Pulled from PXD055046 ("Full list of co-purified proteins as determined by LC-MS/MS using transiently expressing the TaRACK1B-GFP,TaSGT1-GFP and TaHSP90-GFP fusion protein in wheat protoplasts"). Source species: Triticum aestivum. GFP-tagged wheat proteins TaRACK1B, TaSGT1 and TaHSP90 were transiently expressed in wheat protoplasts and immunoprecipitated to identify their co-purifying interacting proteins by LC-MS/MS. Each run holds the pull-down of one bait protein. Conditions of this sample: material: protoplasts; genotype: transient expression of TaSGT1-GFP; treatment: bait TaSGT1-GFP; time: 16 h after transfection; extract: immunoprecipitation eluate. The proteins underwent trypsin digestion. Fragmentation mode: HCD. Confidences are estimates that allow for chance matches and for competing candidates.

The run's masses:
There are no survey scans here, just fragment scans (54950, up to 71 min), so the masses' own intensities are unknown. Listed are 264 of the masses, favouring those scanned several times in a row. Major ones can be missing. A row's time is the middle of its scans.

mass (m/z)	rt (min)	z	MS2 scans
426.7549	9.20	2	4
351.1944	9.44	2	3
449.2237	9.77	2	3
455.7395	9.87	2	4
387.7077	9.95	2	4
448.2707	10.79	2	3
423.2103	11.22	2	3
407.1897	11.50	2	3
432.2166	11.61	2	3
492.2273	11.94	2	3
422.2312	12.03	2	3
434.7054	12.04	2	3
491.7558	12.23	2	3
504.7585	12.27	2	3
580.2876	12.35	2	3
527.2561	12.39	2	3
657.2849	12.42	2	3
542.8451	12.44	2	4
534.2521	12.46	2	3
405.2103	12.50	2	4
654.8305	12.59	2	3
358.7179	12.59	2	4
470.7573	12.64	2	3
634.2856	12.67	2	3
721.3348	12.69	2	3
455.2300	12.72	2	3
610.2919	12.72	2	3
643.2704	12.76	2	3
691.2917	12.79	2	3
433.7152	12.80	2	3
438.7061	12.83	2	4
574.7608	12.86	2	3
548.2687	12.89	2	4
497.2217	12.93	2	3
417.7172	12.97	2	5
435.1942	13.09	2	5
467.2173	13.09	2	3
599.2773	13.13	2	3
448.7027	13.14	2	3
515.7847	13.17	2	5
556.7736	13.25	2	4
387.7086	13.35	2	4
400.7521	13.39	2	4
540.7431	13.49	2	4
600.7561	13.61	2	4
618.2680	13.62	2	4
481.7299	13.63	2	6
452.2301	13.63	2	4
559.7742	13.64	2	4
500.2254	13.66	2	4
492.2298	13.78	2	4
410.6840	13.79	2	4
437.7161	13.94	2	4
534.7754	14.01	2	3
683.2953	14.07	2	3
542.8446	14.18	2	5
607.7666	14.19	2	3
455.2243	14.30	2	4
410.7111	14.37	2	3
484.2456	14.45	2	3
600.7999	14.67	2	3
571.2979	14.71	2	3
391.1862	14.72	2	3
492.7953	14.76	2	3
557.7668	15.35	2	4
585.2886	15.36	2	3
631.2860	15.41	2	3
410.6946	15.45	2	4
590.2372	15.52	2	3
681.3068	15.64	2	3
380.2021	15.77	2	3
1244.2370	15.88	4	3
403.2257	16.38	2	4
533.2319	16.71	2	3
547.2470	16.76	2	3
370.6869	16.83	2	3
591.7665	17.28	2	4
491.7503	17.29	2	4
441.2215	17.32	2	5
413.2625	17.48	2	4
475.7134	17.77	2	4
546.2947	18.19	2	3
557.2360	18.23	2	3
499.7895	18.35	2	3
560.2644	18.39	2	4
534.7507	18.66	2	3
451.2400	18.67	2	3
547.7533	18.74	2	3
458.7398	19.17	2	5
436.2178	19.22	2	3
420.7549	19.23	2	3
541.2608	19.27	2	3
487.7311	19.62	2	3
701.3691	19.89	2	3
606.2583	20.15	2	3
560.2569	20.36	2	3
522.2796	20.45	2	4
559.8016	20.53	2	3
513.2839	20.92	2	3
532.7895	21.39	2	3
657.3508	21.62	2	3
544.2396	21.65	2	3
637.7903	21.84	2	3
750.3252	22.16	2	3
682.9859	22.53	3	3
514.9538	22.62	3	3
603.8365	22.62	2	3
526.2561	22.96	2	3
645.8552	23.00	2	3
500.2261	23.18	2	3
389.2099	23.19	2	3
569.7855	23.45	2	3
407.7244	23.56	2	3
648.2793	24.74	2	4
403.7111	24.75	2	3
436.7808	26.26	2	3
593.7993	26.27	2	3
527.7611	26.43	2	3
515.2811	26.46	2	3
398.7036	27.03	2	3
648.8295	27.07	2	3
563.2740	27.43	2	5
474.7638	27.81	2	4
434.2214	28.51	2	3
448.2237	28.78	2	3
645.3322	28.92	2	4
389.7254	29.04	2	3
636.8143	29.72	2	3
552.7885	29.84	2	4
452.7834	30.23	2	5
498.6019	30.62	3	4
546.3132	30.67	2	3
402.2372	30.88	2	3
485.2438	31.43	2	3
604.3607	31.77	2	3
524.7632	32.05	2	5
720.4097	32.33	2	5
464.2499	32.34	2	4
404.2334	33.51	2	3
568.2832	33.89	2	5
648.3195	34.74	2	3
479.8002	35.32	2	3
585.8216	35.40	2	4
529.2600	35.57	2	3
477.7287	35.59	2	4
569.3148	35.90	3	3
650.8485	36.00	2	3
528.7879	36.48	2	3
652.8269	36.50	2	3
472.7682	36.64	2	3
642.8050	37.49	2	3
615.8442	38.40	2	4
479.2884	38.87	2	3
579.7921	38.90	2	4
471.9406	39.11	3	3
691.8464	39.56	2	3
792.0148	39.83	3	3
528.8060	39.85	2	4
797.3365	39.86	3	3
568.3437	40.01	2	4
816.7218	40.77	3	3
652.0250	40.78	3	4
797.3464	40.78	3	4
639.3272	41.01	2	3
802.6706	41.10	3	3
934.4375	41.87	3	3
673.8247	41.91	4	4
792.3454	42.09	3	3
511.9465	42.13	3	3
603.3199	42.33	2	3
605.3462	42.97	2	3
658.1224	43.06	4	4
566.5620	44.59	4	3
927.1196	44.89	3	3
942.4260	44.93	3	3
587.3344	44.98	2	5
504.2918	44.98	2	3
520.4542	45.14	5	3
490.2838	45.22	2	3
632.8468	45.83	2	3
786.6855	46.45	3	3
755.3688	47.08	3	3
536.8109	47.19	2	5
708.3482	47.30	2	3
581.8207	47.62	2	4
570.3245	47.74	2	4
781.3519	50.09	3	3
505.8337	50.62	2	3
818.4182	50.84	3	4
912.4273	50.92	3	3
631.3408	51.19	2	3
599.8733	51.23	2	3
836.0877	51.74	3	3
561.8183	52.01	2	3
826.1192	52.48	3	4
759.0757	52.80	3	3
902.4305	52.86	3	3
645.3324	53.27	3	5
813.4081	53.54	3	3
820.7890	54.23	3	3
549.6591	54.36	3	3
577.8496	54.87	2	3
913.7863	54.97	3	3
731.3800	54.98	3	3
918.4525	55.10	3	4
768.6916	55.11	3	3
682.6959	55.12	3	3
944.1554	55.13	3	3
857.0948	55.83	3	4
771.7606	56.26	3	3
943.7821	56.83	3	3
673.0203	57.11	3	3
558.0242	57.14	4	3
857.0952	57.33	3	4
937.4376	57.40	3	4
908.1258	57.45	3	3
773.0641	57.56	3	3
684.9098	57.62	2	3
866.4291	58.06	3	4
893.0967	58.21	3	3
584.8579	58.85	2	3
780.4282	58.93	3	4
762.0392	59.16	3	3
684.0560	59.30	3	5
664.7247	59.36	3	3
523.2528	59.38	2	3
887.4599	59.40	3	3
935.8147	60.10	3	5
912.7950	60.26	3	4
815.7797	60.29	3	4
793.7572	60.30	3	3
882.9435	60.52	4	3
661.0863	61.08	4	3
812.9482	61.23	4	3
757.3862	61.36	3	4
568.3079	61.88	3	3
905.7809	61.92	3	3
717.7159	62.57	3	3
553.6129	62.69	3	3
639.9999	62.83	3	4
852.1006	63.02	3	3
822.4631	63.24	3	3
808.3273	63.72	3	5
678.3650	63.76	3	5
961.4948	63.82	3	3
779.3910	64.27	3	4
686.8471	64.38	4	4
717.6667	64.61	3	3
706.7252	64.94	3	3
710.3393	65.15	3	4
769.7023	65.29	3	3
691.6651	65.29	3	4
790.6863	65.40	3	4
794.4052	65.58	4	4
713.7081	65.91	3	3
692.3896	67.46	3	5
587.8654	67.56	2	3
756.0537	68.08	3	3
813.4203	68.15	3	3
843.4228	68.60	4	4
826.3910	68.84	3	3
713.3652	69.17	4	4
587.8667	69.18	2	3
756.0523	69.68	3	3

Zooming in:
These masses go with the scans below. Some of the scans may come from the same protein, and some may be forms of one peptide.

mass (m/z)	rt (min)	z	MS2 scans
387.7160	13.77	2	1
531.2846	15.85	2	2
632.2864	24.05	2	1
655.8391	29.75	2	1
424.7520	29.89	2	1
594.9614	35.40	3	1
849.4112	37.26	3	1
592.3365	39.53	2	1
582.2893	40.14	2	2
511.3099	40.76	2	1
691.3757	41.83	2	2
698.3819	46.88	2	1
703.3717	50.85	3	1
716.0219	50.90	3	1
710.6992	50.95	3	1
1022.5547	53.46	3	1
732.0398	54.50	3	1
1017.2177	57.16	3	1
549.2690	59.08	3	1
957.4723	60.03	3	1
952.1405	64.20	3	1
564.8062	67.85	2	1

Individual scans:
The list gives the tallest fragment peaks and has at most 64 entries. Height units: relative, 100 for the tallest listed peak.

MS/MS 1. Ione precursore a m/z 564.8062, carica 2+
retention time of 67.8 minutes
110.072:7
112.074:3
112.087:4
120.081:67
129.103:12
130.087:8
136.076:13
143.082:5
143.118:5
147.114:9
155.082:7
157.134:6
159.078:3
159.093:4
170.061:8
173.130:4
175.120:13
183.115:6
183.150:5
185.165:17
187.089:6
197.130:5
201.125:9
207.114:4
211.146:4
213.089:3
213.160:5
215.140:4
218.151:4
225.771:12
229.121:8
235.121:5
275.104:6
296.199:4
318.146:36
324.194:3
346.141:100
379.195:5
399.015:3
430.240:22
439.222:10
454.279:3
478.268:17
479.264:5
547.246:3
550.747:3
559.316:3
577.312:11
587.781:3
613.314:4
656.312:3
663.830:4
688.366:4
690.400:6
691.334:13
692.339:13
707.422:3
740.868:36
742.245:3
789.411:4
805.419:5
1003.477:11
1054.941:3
Labelled peaks:
m/z 175.120: y1 +R
m/z 430.240: y4 +PSA
m/z 577.312: y5 +F
m/z 690.400: y6 +L
m/z 805.419: y7 +D
m/z 324.194: b3 +[Gln->pyro-Glu]-QVL
m/z 439.222: b4 +D
m/z 183.115: a2
m/z 296.199: a3
m/z 112.087: imm. R-NH3
m/z 120.081: imm. F
Possible identities:
1. [Gln->pyro-Glu]-QVLDLFPSAR (55%)

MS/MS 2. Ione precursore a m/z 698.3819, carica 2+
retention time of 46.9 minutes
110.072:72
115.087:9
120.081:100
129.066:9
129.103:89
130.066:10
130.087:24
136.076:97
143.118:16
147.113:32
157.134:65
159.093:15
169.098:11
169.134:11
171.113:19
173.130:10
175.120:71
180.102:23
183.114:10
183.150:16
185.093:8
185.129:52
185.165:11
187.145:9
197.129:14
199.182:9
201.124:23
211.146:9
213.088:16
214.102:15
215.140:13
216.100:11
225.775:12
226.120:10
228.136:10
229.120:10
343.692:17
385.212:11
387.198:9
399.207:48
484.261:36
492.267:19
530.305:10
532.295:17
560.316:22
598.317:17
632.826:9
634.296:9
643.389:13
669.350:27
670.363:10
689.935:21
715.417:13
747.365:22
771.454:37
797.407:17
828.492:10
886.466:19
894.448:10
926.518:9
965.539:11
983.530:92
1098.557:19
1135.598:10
Labelled peaks:
m/z 175.120: y1 +R
m/z 530.305: y4 +QQV
m/z 643.389: y5 +L
m/z 771.454: y7 +GA
m/z 886.466: y8 +D
m/z 983.530: y9 +P
m/z 492.267: y9++
m/z 1098.557: y10 +D
m/z 185.129: b2 +AL
m/z 157.134: a2
Possible identities:
1. ALLDPDGALQQVR (99%)

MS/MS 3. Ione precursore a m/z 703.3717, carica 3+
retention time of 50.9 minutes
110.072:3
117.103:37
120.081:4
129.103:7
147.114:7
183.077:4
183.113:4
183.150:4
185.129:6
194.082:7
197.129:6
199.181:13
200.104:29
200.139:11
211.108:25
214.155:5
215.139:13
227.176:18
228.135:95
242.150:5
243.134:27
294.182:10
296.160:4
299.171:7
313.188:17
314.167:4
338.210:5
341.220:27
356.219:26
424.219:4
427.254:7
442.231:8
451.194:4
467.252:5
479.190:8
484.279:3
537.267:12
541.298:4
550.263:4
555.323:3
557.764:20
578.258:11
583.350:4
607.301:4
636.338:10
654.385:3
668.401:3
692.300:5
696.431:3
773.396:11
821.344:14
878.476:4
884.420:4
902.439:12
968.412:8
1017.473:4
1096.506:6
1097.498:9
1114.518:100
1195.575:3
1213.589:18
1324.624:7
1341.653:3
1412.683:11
Labelled peaks:
m/z 147.114: y1 +K
m/z 294.182: y2 +F
m/z 537.267: y4 +NE
m/z 636.338: y5 +V
m/z 773.396: y6 +H
m/z 902.439: y7 +E
m/z 1017.473: y8 +D
m/z 1114.518: y9 +P
m/z 557.764: y9++
m/z 1213.589: y10 +V
m/z 607.301: y10++
m/z 1341.653: y11 +Q
m/z 1412.683: y12 +A
m/z 228.135: b2 +VQ
m/z 341.220: b3 +L
m/z 583.350: b5 +LE
m/z 696.431: b6 +I
m/z 129.103: y1-H2O
m/z 1096.506: y9-H2O
m/z 1097.498: y9-NH3
m/z 1195.575: y10-H2O
m/z 1324.624: y11-NH3
m/z 211.108: b2-NH3
m/z 200.139: a2
m/z 185.129: internal IA
m/z 197.129: internal VP
m/z 199.181: internal LL-CO
m/z 200.104: internal AQ
m/z 214.155: internal QL-CO
m/z 215.139: internal LE-CO
m/z 227.176: internal LL
m/z 242.150: internal QL
m/z 243.134: internal LE
m/z 299.171: internal AQV
m/z 313.188: internal IAQ
m/z 338.210: internal LLE-H2O
m/z 356.219: internal LLE
m/z 427.254: internal LEIA
m/z 442.231: internal EIAQ
m/z 479.190: internal PDEH
m/z 484.279: internal QLLE
m/z 578.258: internal PDEHV
m/z 692.300: internal PDEHVN
m/z 110.072: imm. H
m/z 120.081: imm. F
Possible identities:
1. VQLLEIAQVPDEHVNEFK (99%)

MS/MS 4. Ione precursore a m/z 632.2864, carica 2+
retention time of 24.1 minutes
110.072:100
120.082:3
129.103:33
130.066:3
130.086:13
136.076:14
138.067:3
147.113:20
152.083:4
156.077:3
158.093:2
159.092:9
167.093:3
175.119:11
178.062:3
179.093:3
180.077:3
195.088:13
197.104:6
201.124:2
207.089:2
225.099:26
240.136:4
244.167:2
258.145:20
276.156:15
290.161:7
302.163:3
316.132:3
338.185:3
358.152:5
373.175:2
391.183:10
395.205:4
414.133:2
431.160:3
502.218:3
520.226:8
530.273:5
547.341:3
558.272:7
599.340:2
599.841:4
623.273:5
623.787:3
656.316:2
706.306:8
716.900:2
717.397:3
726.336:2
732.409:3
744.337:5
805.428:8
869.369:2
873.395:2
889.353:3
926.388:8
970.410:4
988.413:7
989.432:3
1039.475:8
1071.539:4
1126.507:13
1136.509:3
Labelled peaks:
m/z 147.113: y1 +K
m/z 276.156: y2 +E
m/z 391.183: y3 +D
m/z 520.226: y4 +E
m/z 706.306: y5 +W
m/z 869.369: y6 +Y
m/z 926.388: y7 +G
m/z 1039.475: y8 +L
m/z 1126.507: y9 +S
m/z 225.099: b2 +HS
m/z 338.185: b3 +L
m/z 395.205: b4 +G
m/z 558.272: b5 +Y
m/z 873.395: b7 +WE
m/z 988.413: b8 +D
m/z 129.103: y1-H2O
m/z 130.086: y1-NH3
m/z 258.145: y2-H2O
m/z 373.175: y3-H2O
m/z 502.218: y4-H2O
m/z 207.089: b2-H2O
m/z 726.336: b6-H2O
m/z 970.410: b8-H2O
m/z 197.104: a2
m/z 530.273: a5
m/z 201.124: internal SL
m/z 316.132: internal WE
m/z 431.160: internal WED
m/z 110.072: imm. H
m/z 136.076: imm. Y
m/z 159.092: imm. W
Possible identities:
1. HSLGYWEDEK (99%)

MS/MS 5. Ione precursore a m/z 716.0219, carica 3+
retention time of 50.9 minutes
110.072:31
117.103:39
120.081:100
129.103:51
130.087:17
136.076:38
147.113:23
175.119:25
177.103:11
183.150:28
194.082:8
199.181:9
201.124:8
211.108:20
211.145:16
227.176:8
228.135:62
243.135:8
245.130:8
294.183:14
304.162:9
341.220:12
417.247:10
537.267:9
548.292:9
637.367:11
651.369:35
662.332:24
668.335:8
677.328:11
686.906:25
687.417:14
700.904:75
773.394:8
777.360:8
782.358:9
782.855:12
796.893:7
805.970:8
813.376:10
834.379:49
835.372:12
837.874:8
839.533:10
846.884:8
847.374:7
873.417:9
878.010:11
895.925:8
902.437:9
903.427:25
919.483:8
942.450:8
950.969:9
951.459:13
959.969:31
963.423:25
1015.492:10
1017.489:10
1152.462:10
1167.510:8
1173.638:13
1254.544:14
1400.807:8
Compared with scan 3, this peptide measures about 37.95 Da heavier. Recurring here: that scan's b2, b3, y1, y2, y4, y6 and y7. Shifted by that mass: scan 3's y9 to 1152.462.
Labelled peaks:
m/z 147.113: y1 +K
m/z 294.183: y2 +F
m/z 537.267: y4 +NE
m/z 773.394: y6 +HV
m/z 902.437: y7 +E
m/z 1152.462: y9 +PD[Cation:Ca]
m/z 782.358: y13++
m/z 846.884: y14++ +E
m/z 903.427: y15++ +L
m/z 959.969: y16++ +L
m/z 228.135: b2 +VQ
m/z 341.220: b3 +L
m/z 129.103: y1-H2O
m/z 130.087: y1-NH3
m/z 837.874: y14-H2O++
m/z 950.969: y16-H2O++
m/z 951.459: y16-NH3++
m/z 1015.492: y17-NH3++
m/z 211.108: b2-NH3
m/z 796.893: b14-NH3++
m/z 110.072: imm. H
m/z 120.081: imm. F
m/z 782.855: y13++ isotope
Possible identities:
1. VQLLEIAQVPDEHVNEFK, carrying a calcium ion in place of two protons (+37.947 Da) at an undetermined site (90%)

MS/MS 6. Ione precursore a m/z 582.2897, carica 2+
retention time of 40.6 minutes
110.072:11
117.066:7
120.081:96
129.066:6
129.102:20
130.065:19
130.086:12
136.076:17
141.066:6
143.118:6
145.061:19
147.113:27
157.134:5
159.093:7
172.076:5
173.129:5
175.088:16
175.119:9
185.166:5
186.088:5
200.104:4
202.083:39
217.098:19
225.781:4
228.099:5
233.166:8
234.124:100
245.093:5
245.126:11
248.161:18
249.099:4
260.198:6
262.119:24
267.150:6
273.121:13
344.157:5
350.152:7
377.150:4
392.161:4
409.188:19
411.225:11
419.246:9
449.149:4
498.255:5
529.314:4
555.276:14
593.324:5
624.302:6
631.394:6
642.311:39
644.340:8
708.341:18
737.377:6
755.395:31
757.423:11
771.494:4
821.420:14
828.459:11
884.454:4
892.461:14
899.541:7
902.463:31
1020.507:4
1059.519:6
Labelled peaks:
m/z 147.113: y1 +K
m/z 248.161: y2 +T
m/z 411.225: y3 +Y
m/z 498.255: y4 +S
m/z 555.276: y5 +G
m/z 642.311: y6 +S
m/z 755.395: y7 +L
m/z 902.463: y8 +F
m/z 262.119: b2 +NF
m/z 409.188: b3 +F
m/z 129.102: y1-H2O
m/z 130.086: y1-NH3
m/z 624.302: y6-H2O
m/z 737.377: y7-H2O
m/z 884.454: y8-H2O
m/z 245.093: b2-NH3
m/z 392.161: b3-NH3
m/z 234.124: a2
m/z 120.081: imm. F
m/z 136.076: imm. Y
Possible identities:
1. NFFLSGSYTK (99%)
Likely co-fragmented peptide: SGGAAIDM[Oxidation]WIK, charge 2, m/z 582.79; its peaks: b2 145.061, b3 202.083, y2 260.198, b4 273.121, b5 344.157, y5 708.341, y6 821.420, y7 892.461

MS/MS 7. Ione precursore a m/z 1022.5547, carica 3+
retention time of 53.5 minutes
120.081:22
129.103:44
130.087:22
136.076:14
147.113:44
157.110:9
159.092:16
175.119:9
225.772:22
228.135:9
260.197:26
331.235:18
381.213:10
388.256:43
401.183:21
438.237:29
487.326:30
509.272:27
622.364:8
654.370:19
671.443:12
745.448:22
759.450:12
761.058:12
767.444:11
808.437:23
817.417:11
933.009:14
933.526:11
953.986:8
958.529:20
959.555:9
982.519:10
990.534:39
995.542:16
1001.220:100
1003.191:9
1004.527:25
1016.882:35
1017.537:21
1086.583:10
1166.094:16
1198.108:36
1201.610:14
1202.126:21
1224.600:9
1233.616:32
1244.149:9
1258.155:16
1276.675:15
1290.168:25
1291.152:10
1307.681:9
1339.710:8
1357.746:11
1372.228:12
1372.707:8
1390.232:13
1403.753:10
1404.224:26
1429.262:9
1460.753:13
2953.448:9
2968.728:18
Labelled peaks:
m/z 147.113: y1 +K
m/z 260.197: y2 +L
m/z 331.235: y3 +A
m/z 388.256: y4 +G
m/z 487.326: y5 +V
m/z 671.443: y7 +AI
m/z 1086.583: y11
m/z 1201.610: y12 +D
m/z 767.444: b7
m/z 759.450: b14++
m/z 933.009: b17++ +M[Oxidation]SL
m/z 990.534: b18++ +D
m/z 1198.108: b22++
m/z 1233.616: b23++ +A
m/z 1290.168: b24++ +I
m/z 1339.710: b25++ +V
m/z 129.103: y1-H2O
m/z 130.087: y1-NH3
m/z 1276.675: y25-H2O++
m/z 175.119: b3-H2O++
m/z 933.526: b9-H2O
m/z 1224.600: b23-H2O++
m/z 1001.220: parent-CH4SO+++
m/z 1016.882: parent-NH3+++
m/z 228.135: internal VGA
Possible identities:
1. RPIESALPSISRPIM[Oxidation]SLDGNEDAIVGALK (90%)

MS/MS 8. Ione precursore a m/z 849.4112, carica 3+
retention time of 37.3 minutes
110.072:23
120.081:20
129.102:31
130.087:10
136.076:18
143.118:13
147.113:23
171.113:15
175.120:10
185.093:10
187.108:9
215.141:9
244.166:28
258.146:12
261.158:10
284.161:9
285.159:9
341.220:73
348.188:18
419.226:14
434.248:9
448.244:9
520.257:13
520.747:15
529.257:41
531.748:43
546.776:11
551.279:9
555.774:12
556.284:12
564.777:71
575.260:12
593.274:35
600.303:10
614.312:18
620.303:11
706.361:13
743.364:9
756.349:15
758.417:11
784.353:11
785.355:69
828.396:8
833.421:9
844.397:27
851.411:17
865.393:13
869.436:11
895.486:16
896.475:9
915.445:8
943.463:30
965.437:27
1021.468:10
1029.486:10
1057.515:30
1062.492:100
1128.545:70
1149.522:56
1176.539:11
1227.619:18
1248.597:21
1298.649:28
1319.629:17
Labelled peaks:
m/z 147.113: y1 +K
m/z 244.166: y2 +P
m/z 341.220: y3 +P
m/z 171.113: y3++
m/z 1176.539: y10
m/z 758.417: b6
m/z 895.486: b7 +H
m/z 448.244: b7++
m/z 743.364: b12++
m/z 865.393: b14++ +DE
m/z 129.102: y1-H2O
m/z 130.087: y1-NH3
m/z 620.303: b10-H2O++
m/z 1021.468: b17-NH3++
m/z 215.141: a2
m/z 110.072: imm. H
m/z 120.081: imm. F
m/z 136.076: imm. Y
Possible identities:
1. LEYRPVHM[Oxidation]NTLDDEVETFPPK (90%)

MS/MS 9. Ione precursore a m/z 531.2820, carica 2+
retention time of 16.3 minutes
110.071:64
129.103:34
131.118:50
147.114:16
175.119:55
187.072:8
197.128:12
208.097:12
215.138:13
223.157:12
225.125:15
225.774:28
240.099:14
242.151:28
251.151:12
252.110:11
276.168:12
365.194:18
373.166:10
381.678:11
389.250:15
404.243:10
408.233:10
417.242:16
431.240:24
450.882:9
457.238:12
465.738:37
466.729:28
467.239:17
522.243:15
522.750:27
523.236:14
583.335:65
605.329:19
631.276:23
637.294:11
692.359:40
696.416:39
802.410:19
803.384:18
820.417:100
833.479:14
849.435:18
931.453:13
Labelled peaks:
m/z 175.119: y1 +R
m/z 276.168: y2 +T
m/z 389.250: y3 +I
m/z 605.329: y5 +SE
m/z 692.359: y6 +S
m/z 820.417: y7 +Q
m/z 242.151: b2 +LQ
m/z 457.238: b4 +QS
m/z 802.410: y7-H2O
m/z 803.384: y7-NH3
m/z 931.453: y8-NH3
m/z 465.738: y8-H2O++
m/z 225.125: b2-NH3
Possible identities:
1. LQQSSEITR (99%)

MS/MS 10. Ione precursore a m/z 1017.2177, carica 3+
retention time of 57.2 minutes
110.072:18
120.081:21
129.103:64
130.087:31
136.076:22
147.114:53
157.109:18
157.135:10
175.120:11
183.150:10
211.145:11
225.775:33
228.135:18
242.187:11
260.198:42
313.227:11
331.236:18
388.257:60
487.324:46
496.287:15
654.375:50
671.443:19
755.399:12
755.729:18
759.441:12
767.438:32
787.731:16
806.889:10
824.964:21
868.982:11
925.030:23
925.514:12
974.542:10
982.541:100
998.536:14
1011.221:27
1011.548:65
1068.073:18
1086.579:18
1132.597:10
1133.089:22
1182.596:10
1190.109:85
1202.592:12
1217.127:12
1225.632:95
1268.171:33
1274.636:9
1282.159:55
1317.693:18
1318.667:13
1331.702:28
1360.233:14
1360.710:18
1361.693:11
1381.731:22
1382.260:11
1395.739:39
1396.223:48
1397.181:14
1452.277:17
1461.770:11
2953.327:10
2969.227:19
Compared with scan 7, this peptide measures about 16.01 Da lighter. Shared peaks include scan 7's b14++, y1, y2, y3, y4, y5, y7 and y11. Moved by the same mass, divided by the ion's charge: scan 7's b18++ to 982.541, b22++ to 1190.109, b23++ to 1225.632, b24++ to 1282.159, b25++ to 1331.702.
Labelled peaks:
m/z 147.114: y1 +K
m/z 260.198: y2 +L
m/z 331.236: y3 +A
m/z 388.257: y4 +G
m/z 487.324: y5 +V
m/z 671.443: y7 +AI
m/z 1086.579: y11
m/z 496.287: b4
m/z 767.438: b7 +SAL
m/z 654.375: b12++
m/z 759.441: b14++ +PI
m/z 824.964: b15++ +M
m/z 925.030: b17++ +SL
m/z 982.541: b18++ +D
m/z 1068.073: b20++ +GN
m/z 1132.597: b21++ +E
m/z 1190.109: b22++ +D
m/z 1225.632: b23++ +A
m/z 1282.159: b24++ +I
m/z 1331.702: b25++ +V
m/z 1360.233: b26++ +G
m/z 1395.739: b27++ +A
m/z 1452.277: b28++ +L
m/z 129.103: y1-H2O
m/z 130.087: y1-NH3
m/z 242.187: y2-H2O
m/z 313.227: y3-H2O
m/z 1133.089: y22-H2O++
m/z 175.120: b3-H2O++
m/z 1217.127: b23-NH3++
m/z 1011.221: parent-H2O+++
m/z 1011.548: parent-NH3+++
m/z 183.150: internal PI-CO
m/z 211.145: internal PI
m/z 228.135: internal VGA
Possible identities:
1. RPIESALPSISRPIMSLDGNEDAIVGALK (99%)

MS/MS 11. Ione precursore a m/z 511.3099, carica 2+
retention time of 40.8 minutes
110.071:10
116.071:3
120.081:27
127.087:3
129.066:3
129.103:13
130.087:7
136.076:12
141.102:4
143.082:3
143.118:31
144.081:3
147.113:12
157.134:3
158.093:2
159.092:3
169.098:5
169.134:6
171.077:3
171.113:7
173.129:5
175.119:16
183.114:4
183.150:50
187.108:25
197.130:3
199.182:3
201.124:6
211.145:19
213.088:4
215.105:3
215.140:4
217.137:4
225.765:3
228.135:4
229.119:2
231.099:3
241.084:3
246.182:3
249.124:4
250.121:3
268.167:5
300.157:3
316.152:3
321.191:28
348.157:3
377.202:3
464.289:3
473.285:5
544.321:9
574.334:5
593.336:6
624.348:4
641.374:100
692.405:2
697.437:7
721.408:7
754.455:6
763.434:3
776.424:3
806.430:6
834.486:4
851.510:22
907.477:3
Labelled peaks:
m/z 175.119: y1 +R
m/z 473.285: y4 +NAL
m/z 544.321: y5 +A
m/z 641.374: y6 +P
m/z 321.191: y6++
m/z 754.455: y7 +L
m/z 851.510: y8 +P
m/z 171.113: b2 +GI
m/z 268.167: b3 +P
m/z 158.093: y1-NH3
m/z 624.348: y6-NH3
m/z 834.486: y8-NH3
m/z 143.118: a2
m/z 141.102: internal PA-CO
m/z 169.098: internal PA
m/z 183.150: internal IP-CO
m/z 211.145: internal IP
Possible identities:
1. GIPLPANALR (99%)

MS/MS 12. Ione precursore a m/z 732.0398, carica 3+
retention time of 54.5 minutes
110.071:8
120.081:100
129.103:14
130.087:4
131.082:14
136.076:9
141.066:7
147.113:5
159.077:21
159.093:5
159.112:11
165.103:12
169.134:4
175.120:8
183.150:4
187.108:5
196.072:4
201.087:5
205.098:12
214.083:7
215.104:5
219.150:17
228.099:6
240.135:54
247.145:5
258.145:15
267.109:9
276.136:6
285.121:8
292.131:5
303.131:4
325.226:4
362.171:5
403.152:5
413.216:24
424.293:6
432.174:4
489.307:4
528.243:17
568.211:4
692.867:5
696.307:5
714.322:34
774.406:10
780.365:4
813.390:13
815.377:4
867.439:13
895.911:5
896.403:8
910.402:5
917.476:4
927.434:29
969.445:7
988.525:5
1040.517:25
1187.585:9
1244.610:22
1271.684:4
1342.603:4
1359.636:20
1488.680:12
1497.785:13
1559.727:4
Labelled peaks:
m/z 175.120: y1 +R
m/z 489.307: y8++
m/z 692.867: y11++ +YED
m/z 774.406: y12++ +Y
m/z 867.439: y13++ +W
m/z 215.104: b2 +VD
m/z 362.171: b3 +F
m/z 187.108: a2
m/z 110.071: imm. H
m/z 120.081: imm. F
m/z 136.076: imm. Y
m/z 159.093: imm. W
Possible identities:
1. VDFVWYYEDVLTHRPVR (90%)

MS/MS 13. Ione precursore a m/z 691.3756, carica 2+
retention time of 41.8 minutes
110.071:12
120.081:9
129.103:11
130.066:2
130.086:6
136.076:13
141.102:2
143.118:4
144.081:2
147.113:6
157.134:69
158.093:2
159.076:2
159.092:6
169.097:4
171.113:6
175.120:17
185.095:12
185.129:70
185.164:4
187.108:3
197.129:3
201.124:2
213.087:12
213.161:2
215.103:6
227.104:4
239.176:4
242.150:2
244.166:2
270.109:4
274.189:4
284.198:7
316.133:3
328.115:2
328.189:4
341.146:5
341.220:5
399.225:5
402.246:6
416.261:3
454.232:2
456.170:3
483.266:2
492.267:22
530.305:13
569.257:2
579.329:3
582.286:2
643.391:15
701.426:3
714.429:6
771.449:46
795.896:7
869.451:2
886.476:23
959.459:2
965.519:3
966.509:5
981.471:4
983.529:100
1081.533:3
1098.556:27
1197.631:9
Labelled peaks:
m/z 175.120: y1 +R
m/z 274.189: y2 +V
m/z 402.246: y3 +Q
m/z 530.305: y4 +Q
m/z 643.391: y5 +L
m/z 714.429: y6 +A
m/z 771.449: y7 +G
m/z 886.476: y8 +D
m/z 983.529: y9 +P
m/z 492.267: y9++
m/z 1098.556: y10 +D
m/z 1197.631: y11 +V
m/z 185.129: b2 +AL
m/z 284.198: b3 +V
m/z 399.225: b4 +D
m/z 158.093: y1-NH3
m/z 869.451: y8-NH3
m/z 965.519: y9-H2O
m/z 966.509: y9-NH3
m/z 483.266: y9-H2O++
m/z 1081.533: y10-NH3
m/z 157.134: a2
m/z 185.164: internal LV-CO
m/z 187.108: internal VD-CO
m/z 213.087: internal DP
m/z 213.161: internal LV
m/z 215.103: internal VD
m/z 242.150: internal LQ
m/z 270.109: internal PDG
m/z 328.115: internal DPD
m/z 328.189: internal LVD
m/z 341.146: internal PDGA
m/z 454.232: internal PDGAL
m/z 582.286: internal PDGALQ
Possible identities:
1. ALVDPDGALQQVR (99%)

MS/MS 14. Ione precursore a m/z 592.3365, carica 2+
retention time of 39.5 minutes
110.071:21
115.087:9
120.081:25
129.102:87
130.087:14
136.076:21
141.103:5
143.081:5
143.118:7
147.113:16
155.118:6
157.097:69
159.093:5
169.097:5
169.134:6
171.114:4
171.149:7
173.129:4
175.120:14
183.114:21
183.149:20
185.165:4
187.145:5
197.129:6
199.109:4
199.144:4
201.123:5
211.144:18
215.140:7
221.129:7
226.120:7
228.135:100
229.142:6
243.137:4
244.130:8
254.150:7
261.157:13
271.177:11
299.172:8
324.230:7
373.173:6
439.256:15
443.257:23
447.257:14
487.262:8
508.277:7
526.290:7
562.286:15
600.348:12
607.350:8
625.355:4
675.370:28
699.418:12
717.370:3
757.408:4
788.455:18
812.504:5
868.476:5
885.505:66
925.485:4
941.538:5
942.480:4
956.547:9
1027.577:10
Labelled peaks:
m/z 147.113: y1 +K
m/z 261.157: y2 +N
m/z 447.257: y4 +SV
m/z 562.286: y5 +D
m/z 675.370: y6 +L
m/z 788.455: y7 +L
m/z 885.505: y8 +P
m/z 443.257: y8++
m/z 956.547: y9 +A
m/z 1027.577: y10 +A
m/z 157.097: b2 +GV
m/z 228.135: b3 +A
m/z 299.172: b4 +A
m/z 130.087: y1-NH3
m/z 244.130: y2-NH3
m/z 868.476: y8-NH3
m/z 129.102: a2
m/z 271.177: a4
m/z 115.087: internal AA-CO
m/z 141.103: internal AP-CO
m/z 143.081: internal AA
m/z 143.118: internal VA-CO
m/z 169.097: internal AP
m/z 171.114: internal VA
m/z 183.149: internal PL-CO
m/z 211.144: internal PL
m/z 324.230: internal PLL
m/z 439.256: internal PLLD
m/z 526.290: internal PLLDS
m/z 625.355: internal PLLDSV
Possible identities:
1. GVAAPLLDSVNK (99%)

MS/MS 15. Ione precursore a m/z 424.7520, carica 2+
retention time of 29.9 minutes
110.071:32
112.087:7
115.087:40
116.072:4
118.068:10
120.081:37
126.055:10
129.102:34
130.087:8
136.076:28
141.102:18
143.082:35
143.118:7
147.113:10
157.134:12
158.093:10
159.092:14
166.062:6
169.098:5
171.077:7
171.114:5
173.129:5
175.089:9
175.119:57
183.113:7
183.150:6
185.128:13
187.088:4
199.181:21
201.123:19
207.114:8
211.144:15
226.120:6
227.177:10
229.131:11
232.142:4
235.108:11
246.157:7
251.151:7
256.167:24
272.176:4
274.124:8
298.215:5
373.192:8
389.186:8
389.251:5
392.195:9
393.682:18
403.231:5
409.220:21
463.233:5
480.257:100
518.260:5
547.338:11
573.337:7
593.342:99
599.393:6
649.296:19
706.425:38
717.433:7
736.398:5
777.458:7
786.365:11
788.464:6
Labelled peaks:
m/z 175.119: y1 +R
m/z 246.157: y2 +A
m/z 409.220: y3 +Y
m/z 480.257: y4 +A
m/z 593.342: y5 +L
m/z 706.425: y6 +L
m/z 777.458: y7 +A
m/z 143.082: b2 +AA
m/z 256.167: b3 +L
m/z 158.093: y1-NH3
m/z 229.131: y2-NH3
m/z 392.195: y3-NH3
m/z 463.233: y4-NH3
m/z 115.087: a2
m/z 157.134: internal AL-CO
m/z 185.128: internal AL
m/z 199.181: internal LL-CO
m/z 207.114: internal AY-CO
m/z 227.177: internal LL
m/z 235.108: internal AY
m/z 298.215: internal ALL
m/z 112.087: imm. R-NH3
m/z 136.076: imm. Y
Possible identities:
1. AALLAYAR (99%)

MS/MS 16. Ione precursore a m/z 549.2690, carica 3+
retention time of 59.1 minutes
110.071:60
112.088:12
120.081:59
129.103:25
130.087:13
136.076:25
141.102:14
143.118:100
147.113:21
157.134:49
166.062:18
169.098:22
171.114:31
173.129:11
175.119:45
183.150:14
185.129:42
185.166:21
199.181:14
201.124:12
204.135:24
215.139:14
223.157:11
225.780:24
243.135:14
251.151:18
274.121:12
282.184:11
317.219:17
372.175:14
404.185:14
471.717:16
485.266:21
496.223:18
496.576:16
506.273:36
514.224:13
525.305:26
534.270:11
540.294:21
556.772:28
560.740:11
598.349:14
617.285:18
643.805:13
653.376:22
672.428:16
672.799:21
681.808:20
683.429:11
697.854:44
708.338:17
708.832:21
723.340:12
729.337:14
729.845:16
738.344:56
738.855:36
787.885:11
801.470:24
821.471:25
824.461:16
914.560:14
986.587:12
Labelled peaks:
m/z 175.119: y1 +R
m/z 506.273: y4 +PFS
m/z 560.740: y9++
m/z 617.285: y10++ +L
m/z 681.808: y11++ +E
m/z 738.344: y12++ +I
m/z 787.885: y13++ +V
m/z 171.114: b2 +AV
m/z 672.799: y11-H2O++
m/z 729.337: y12-H2O++
m/z 729.845: y12-NH3++
m/z 143.118: a2
m/z 112.088: imm. R-NH3
m/z 120.081: imm. F
m/z 136.076: imm. Y
Possible identities:
1. AVIELENYGLPFSR with a calcium ion in place of two protons (+37.947 Da) (unlocalised) (90%)

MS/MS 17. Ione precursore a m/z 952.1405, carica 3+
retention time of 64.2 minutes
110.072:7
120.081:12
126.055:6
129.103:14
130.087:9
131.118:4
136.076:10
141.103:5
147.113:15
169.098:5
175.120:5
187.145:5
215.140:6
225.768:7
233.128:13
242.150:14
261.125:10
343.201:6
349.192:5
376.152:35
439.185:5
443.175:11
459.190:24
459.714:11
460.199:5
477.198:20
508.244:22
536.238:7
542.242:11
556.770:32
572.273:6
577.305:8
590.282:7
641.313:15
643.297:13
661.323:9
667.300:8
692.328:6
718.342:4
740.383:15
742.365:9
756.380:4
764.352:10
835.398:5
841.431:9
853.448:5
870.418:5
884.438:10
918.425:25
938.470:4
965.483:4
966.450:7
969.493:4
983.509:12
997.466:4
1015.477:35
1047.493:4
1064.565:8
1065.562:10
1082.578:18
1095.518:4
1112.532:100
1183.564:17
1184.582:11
Labelled peaks:
m/z 147.113: y1 +K
m/z 349.192: y3 +AM
m/z 577.305: y5 +LD
m/z 692.328: y6 +D
m/z 918.425: y8 +PE
m/z 459.714: y8++
m/z 1015.477: y9 +P
m/z 508.244: y9++
m/z 1112.532: y10 +P
m/z 556.770: y10++
m/z 1183.564: y11 +A
m/z 242.150: b2 +IQ
m/z 343.201: b3 +T
m/z 884.438: b8
m/z 983.509: b9 +V
m/z 1082.578: b10 +V
m/z 129.103: y1-H2O
m/z 130.087: y1-NH3
m/z 261.125: y2-NH3
m/z 997.466: y9-H2O
m/z 1095.518: y10-NH3
m/z 965.483: b9-H2O
m/z 1064.565: b10-H2O
m/z 1065.562: b10-NH3
m/z 141.103: internal AP-CO
m/z 169.098: internal AP
m/z 187.145: internal TL-CO
m/z 215.140: internal TL
m/z 376.152: internal PYD
m/z 439.185: internal PPED
m/z 443.175: internal PTDE
m/z 477.198: internal PYDT
m/z 536.238: internal PPPED
m/z 590.282: internal PYDTL
m/z 641.313: internal PTDEVV
m/z 661.323: internal PYDTLA
m/z 136.076: imm. Y
Possible identities:
1. IQTPTDEVVVPYDTLAPPPEDLDAMK (99%)

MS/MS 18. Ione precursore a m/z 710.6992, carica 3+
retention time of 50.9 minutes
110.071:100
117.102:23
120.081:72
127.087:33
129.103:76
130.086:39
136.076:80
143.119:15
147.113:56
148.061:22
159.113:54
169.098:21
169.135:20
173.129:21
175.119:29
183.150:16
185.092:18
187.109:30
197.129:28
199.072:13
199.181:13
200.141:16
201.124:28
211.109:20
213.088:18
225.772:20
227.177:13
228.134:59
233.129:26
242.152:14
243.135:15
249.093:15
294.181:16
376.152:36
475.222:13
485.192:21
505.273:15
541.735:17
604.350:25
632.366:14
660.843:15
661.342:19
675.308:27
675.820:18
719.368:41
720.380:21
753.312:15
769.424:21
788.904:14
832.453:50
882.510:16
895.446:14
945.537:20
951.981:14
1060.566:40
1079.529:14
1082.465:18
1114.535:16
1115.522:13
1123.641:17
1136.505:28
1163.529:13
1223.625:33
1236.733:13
Labelled peaks:
m/z 147.113: y1 +K
m/z 294.181: y2 +F
m/z 1136.505: y9
m/z 895.446: y15++
m/z 951.981: y16++ +L
m/z 228.134: b2 +VQ
m/z 129.103: y1-H2O
m/z 130.086: y1-NH3
m/z 211.109: b2-NH3
m/z 788.904: b14-NH3++
m/z 200.141: a2
m/z 110.071: imm. H
m/z 120.081: imm. F
Possible identities:
1. VQLLEIAQVPDEHVNEFK with a sodium ion in place of a proton (+21.982 Da) (unlocalised) (40%)

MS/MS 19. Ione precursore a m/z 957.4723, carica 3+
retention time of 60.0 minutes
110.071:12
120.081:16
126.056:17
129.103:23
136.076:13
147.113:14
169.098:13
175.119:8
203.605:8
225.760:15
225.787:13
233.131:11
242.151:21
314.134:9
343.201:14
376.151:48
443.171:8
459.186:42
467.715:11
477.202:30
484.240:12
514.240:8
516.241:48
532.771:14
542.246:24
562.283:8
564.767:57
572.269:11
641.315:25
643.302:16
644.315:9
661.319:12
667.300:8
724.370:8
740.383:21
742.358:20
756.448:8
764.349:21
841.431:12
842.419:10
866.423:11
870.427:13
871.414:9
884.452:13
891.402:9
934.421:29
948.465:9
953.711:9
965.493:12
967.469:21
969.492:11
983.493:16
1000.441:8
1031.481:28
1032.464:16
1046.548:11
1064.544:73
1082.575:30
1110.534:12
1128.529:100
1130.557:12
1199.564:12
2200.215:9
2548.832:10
Compared with scan 17, the neutral mass is about 16.00 Da heavier. Shared peaks include scan 17's b2, b3, b10 and y1. Moved by the same mass, divided by the ion's charge: scan 17's y8 to 934.421, y8++ to 467.715, y9 to 1031.481, y9++ to 516.241, y10 to 1128.529.
Labelled peaks:
m/z 147.113: y1 +K
m/z 934.421: y8
m/z 467.715: y8++
m/z 1031.481: y9 +P
m/z 516.241: y9++
m/z 1128.529: y10 +P
m/z 564.767: y10++
m/z 1199.564: y11 +A
m/z 242.151: b2 +IQ
m/z 343.201: b3 +T
m/z 1082.575: b10
m/z 129.103: y1-H2O
m/z 870.427: y8-CH4SO
m/z 484.240: y9-CH4SO++
m/z 532.771: y10-CH4SO++
m/z 866.423: b8-H2O
m/z 965.493: b9-H2O
m/z 169.098: internal AP
m/z 314.134: internal PTD
m/z 376.151: internal PYD
m/z 477.202: internal PYDT
m/z 542.246: internal PTDEV
m/z 641.315: internal PTDEVV
m/z 661.319: internal PYDTLA
m/z 667.300: internal PPEDLD
m/z 136.076: imm. Y
Possible identities:
1. IQTPTDEVVVPYDTLAPPPEDLDAM[Oxidation]K (90%)

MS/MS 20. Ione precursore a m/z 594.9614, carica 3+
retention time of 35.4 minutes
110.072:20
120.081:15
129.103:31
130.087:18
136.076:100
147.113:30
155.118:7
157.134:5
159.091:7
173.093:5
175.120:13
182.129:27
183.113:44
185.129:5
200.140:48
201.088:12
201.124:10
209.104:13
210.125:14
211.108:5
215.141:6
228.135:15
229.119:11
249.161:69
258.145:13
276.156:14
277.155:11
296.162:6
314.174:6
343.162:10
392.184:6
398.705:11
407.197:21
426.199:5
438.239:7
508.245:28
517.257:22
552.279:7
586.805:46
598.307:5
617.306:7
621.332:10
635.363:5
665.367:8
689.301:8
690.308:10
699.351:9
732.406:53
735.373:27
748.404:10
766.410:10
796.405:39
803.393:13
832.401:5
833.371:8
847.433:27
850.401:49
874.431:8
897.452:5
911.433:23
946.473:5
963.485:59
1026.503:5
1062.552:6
Labelled peaks:
m/z 147.113: y1 +K
m/z 183.113: y3++ +AF
m/z 617.306: y5 +HD
m/z 803.393: y6 +W
m/z 209.104: b2 +AH
m/z 129.103: y1-H2O
m/z 130.087: y1-NH3
m/z 277.155: y2-NH3
m/z 314.174: b6-H2O++
m/z 110.072: imm. H
m/z 120.081: imm. F
m/z 159.091: imm. W
Possible identities:
1. AHVHSLSFTWHDAFK (90%)
Likely co-fragmented peptide: YIDPTYM[Oxidation]IR, charge 2, m/z 594.29; its peaks: y1 175.120, b3 392.184, y4 598.307, y5 699.351, y6 796.405, y7 911.433

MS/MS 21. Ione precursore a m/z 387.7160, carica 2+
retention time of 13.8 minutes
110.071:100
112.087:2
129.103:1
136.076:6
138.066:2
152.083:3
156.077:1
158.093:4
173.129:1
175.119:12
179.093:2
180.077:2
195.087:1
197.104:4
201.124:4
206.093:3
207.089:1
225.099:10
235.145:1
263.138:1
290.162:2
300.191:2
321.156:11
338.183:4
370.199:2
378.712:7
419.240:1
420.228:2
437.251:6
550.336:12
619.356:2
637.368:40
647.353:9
Labelled peaks: nothing assigned
Possible identities: unassigned

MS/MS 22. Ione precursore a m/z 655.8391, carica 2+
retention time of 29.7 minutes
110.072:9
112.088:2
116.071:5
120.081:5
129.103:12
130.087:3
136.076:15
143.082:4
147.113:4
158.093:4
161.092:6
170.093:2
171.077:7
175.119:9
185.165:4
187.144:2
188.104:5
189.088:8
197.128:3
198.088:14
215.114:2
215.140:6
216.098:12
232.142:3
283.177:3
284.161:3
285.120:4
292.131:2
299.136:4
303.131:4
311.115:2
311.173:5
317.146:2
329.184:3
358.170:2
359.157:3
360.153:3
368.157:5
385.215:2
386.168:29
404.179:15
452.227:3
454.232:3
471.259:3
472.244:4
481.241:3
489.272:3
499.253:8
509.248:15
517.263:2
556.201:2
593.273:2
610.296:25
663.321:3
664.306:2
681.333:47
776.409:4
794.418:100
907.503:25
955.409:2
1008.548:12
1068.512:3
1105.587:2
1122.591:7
Labelled peaks:
m/z 175.119: y1 +R
m/z 232.142: y2 +G
m/z 452.227: y4 +GY
m/z 509.248: y5 +G
m/z 610.296: y6 +T
m/z 681.333: y7 +A
m/z 794.418: y8 +L
m/z 907.503: y9 +I
m/z 1008.548: y10 +T
m/z 1122.591: y11 +N
m/z 189.088: b2 +ST
m/z 303.131: b3 +N
m/z 404.179: b4 +T
m/z 517.263: b5 +I
m/z 158.093: y1-NH3
m/z 215.114: y2-NH3
m/z 593.273: y6-NH3
m/z 663.321: y7-H2O
m/z 664.306: y7-NH3
m/z 776.409: y8-H2O
m/z 171.077: b2-H2O
m/z 285.120: b3-H2O
m/z 386.168: b4-H2O
m/z 499.253: b5-H2O
m/z 161.092: a2
m/z 489.272: a5
m/z 187.144: internal TI-CO
m/z 188.104: internal TN-CO
m/z 197.128: internal TI-H2O
m/z 198.088: internal TN-H2O
m/z 215.140: internal TI
m/z 216.098: internal TN
m/z 299.136: internal TNT-H2O
m/z 311.173: internal NTI-H2O
m/z 317.146: internal TNT
m/z 329.184: internal NTI
m/z 112.088: imm. R-NH3
m/z 136.076: imm. Y
Possible identities:
1. STNTILATGGYGR (99%)

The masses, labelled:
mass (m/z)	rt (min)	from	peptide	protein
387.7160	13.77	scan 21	not assigned	-
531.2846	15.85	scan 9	LQQSSEITR	BRO1 domain-containing protein (A0A3B5ZTV5)
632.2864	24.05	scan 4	HSLGYWEDEK	Succinate dehydrogenase [ubiquinone] flavoprotein subunit, mitochondrial (A0A9R1KP48)
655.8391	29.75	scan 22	STNTILATGGYGR	Succinate dehydrogenase [ubiquinone] flavoprotein subunit, mitochondrial (A0A9R1KP48)
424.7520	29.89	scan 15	AALLAYAR	BRO1 domain-containing protein (A0A3B5ZTV5)
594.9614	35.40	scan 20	AHVHSLSFTWHDAFK	BRO1 domain-containing protein (A0A3B5ZTV5)
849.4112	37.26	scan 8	LEYRPVHM[Oxidation]NTLDDEVETFPPK	Succinate dehydrogenase [ubiquinone] flavoprotein subunit, mitochondrial (A0A9R1KP48)
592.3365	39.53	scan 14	GVAAPLLDSVNK	BRO1 domain-containing protein (A0A3B5ZTV5)
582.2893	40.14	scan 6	NFFLSGSYTK	Zeta-carotene desaturase (B6DU63)
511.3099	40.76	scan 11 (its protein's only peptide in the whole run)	GIPLPANALR	MPN domain-containing protein (A0A3B6PIV2) (rests on one peptide)
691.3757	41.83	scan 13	ALVDPDGALQQVR	a variant or close relative of Zeta-carotene desaturase (B6DU63)
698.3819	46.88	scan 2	ALLDPDGALQQVR	Zeta-carotene desaturase (B6DU63)
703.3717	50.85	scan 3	VQLLEIAQVPDEHVNEFK	UTP--glucose-1-phosphate uridylyltransferase (A0A9R1H801)
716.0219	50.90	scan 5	VQLLEIAQVPDEHVNEFK and a calcium ion in place of two protons (+37.947 Da), position not fixed by the fragments	UTP--glucose-1-phosphate uridylyltransferase (A0A9R1H801)
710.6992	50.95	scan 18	VQLLEIAQVPDEHVNEFK + a sodium ion in place of a proton (+21.982 Da) (site open) (only a guess)	UTP--glucose-1-phosphate uridylyltransferase (A0A9R1H801), if the peptide is right
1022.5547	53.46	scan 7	RPIESALPSISRPIM[Oxidation]SLDGNEDAIVGALK	BRO1 domain-containing protein (A0A3B5ZTV5)
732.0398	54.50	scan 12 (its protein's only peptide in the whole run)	VDFVWYYEDVLTHRPVR	Transferring glycosyl group transferase (A0A3B6NKM7) (rests on one peptide)
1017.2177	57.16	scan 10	RPIESALPSISRPIMSLDGNEDAIVGALK	BRO1 domain-containing protein (A0A3B5ZTV5)
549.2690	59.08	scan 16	AVIELENYGLPFSR + a calcium ion in place of two protons (+37.947 Da) (site open)	Succinate dehydrogenase [ubiquinone] flavoprotein subunit, mitochondrial (A0A9R1KP48)
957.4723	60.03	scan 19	IQTPTDEVVVPYDTLAPPPEDLDAM[Oxidation]K	UTP--glucose-1-phosphate uridylyltransferase (A0A9R1H801)
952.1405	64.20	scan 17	IQTPTDEVVVPYDTLAPPPEDLDAMK	UTP--glucose-1-phosphate uridylyltransferase (A0A9R1H801)
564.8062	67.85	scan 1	[Gln->pyro-Glu]-QVLDLFPSAR (uncertain)	Zeta-carotene desaturase (B6DU63), if the peptide is right

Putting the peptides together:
- Scans 2, 6 and 13: 3 peptides of Zeta-carotene desaturase (LOC100270658, B6DU63) or of its close relatives. Scan 1 may belong here too.
- Scans 3, 5, 17 and 19: 2 peptides of UTP--glucose-1-phosphate uridylyltransferase (CFC21_046993, A0A9R1H801). These scans cover residues 53-78 and 271-288 of its 473 residues. Scan 18 may belong here too.
- Scans 4, 8, 16 and 22: 4 peptides of Succinate dehydrogenase [ubiquinone] flavoprotein subunit, mitochondrial (CFC21_067907, A0A9R1KP48). These scans cover residues 124-137, 225-237, 585-594 and 597-617 of its 621 residues.
- Scans 7, 9, 10, 14, 15 and 20: 5 peptides of BRO1 domain-containing protein (LOC123181040, A0A3B5ZTV5). These scans cover residues 70-77, 93-107, 300-311, 397-405 and 539-567 of its 903 residues.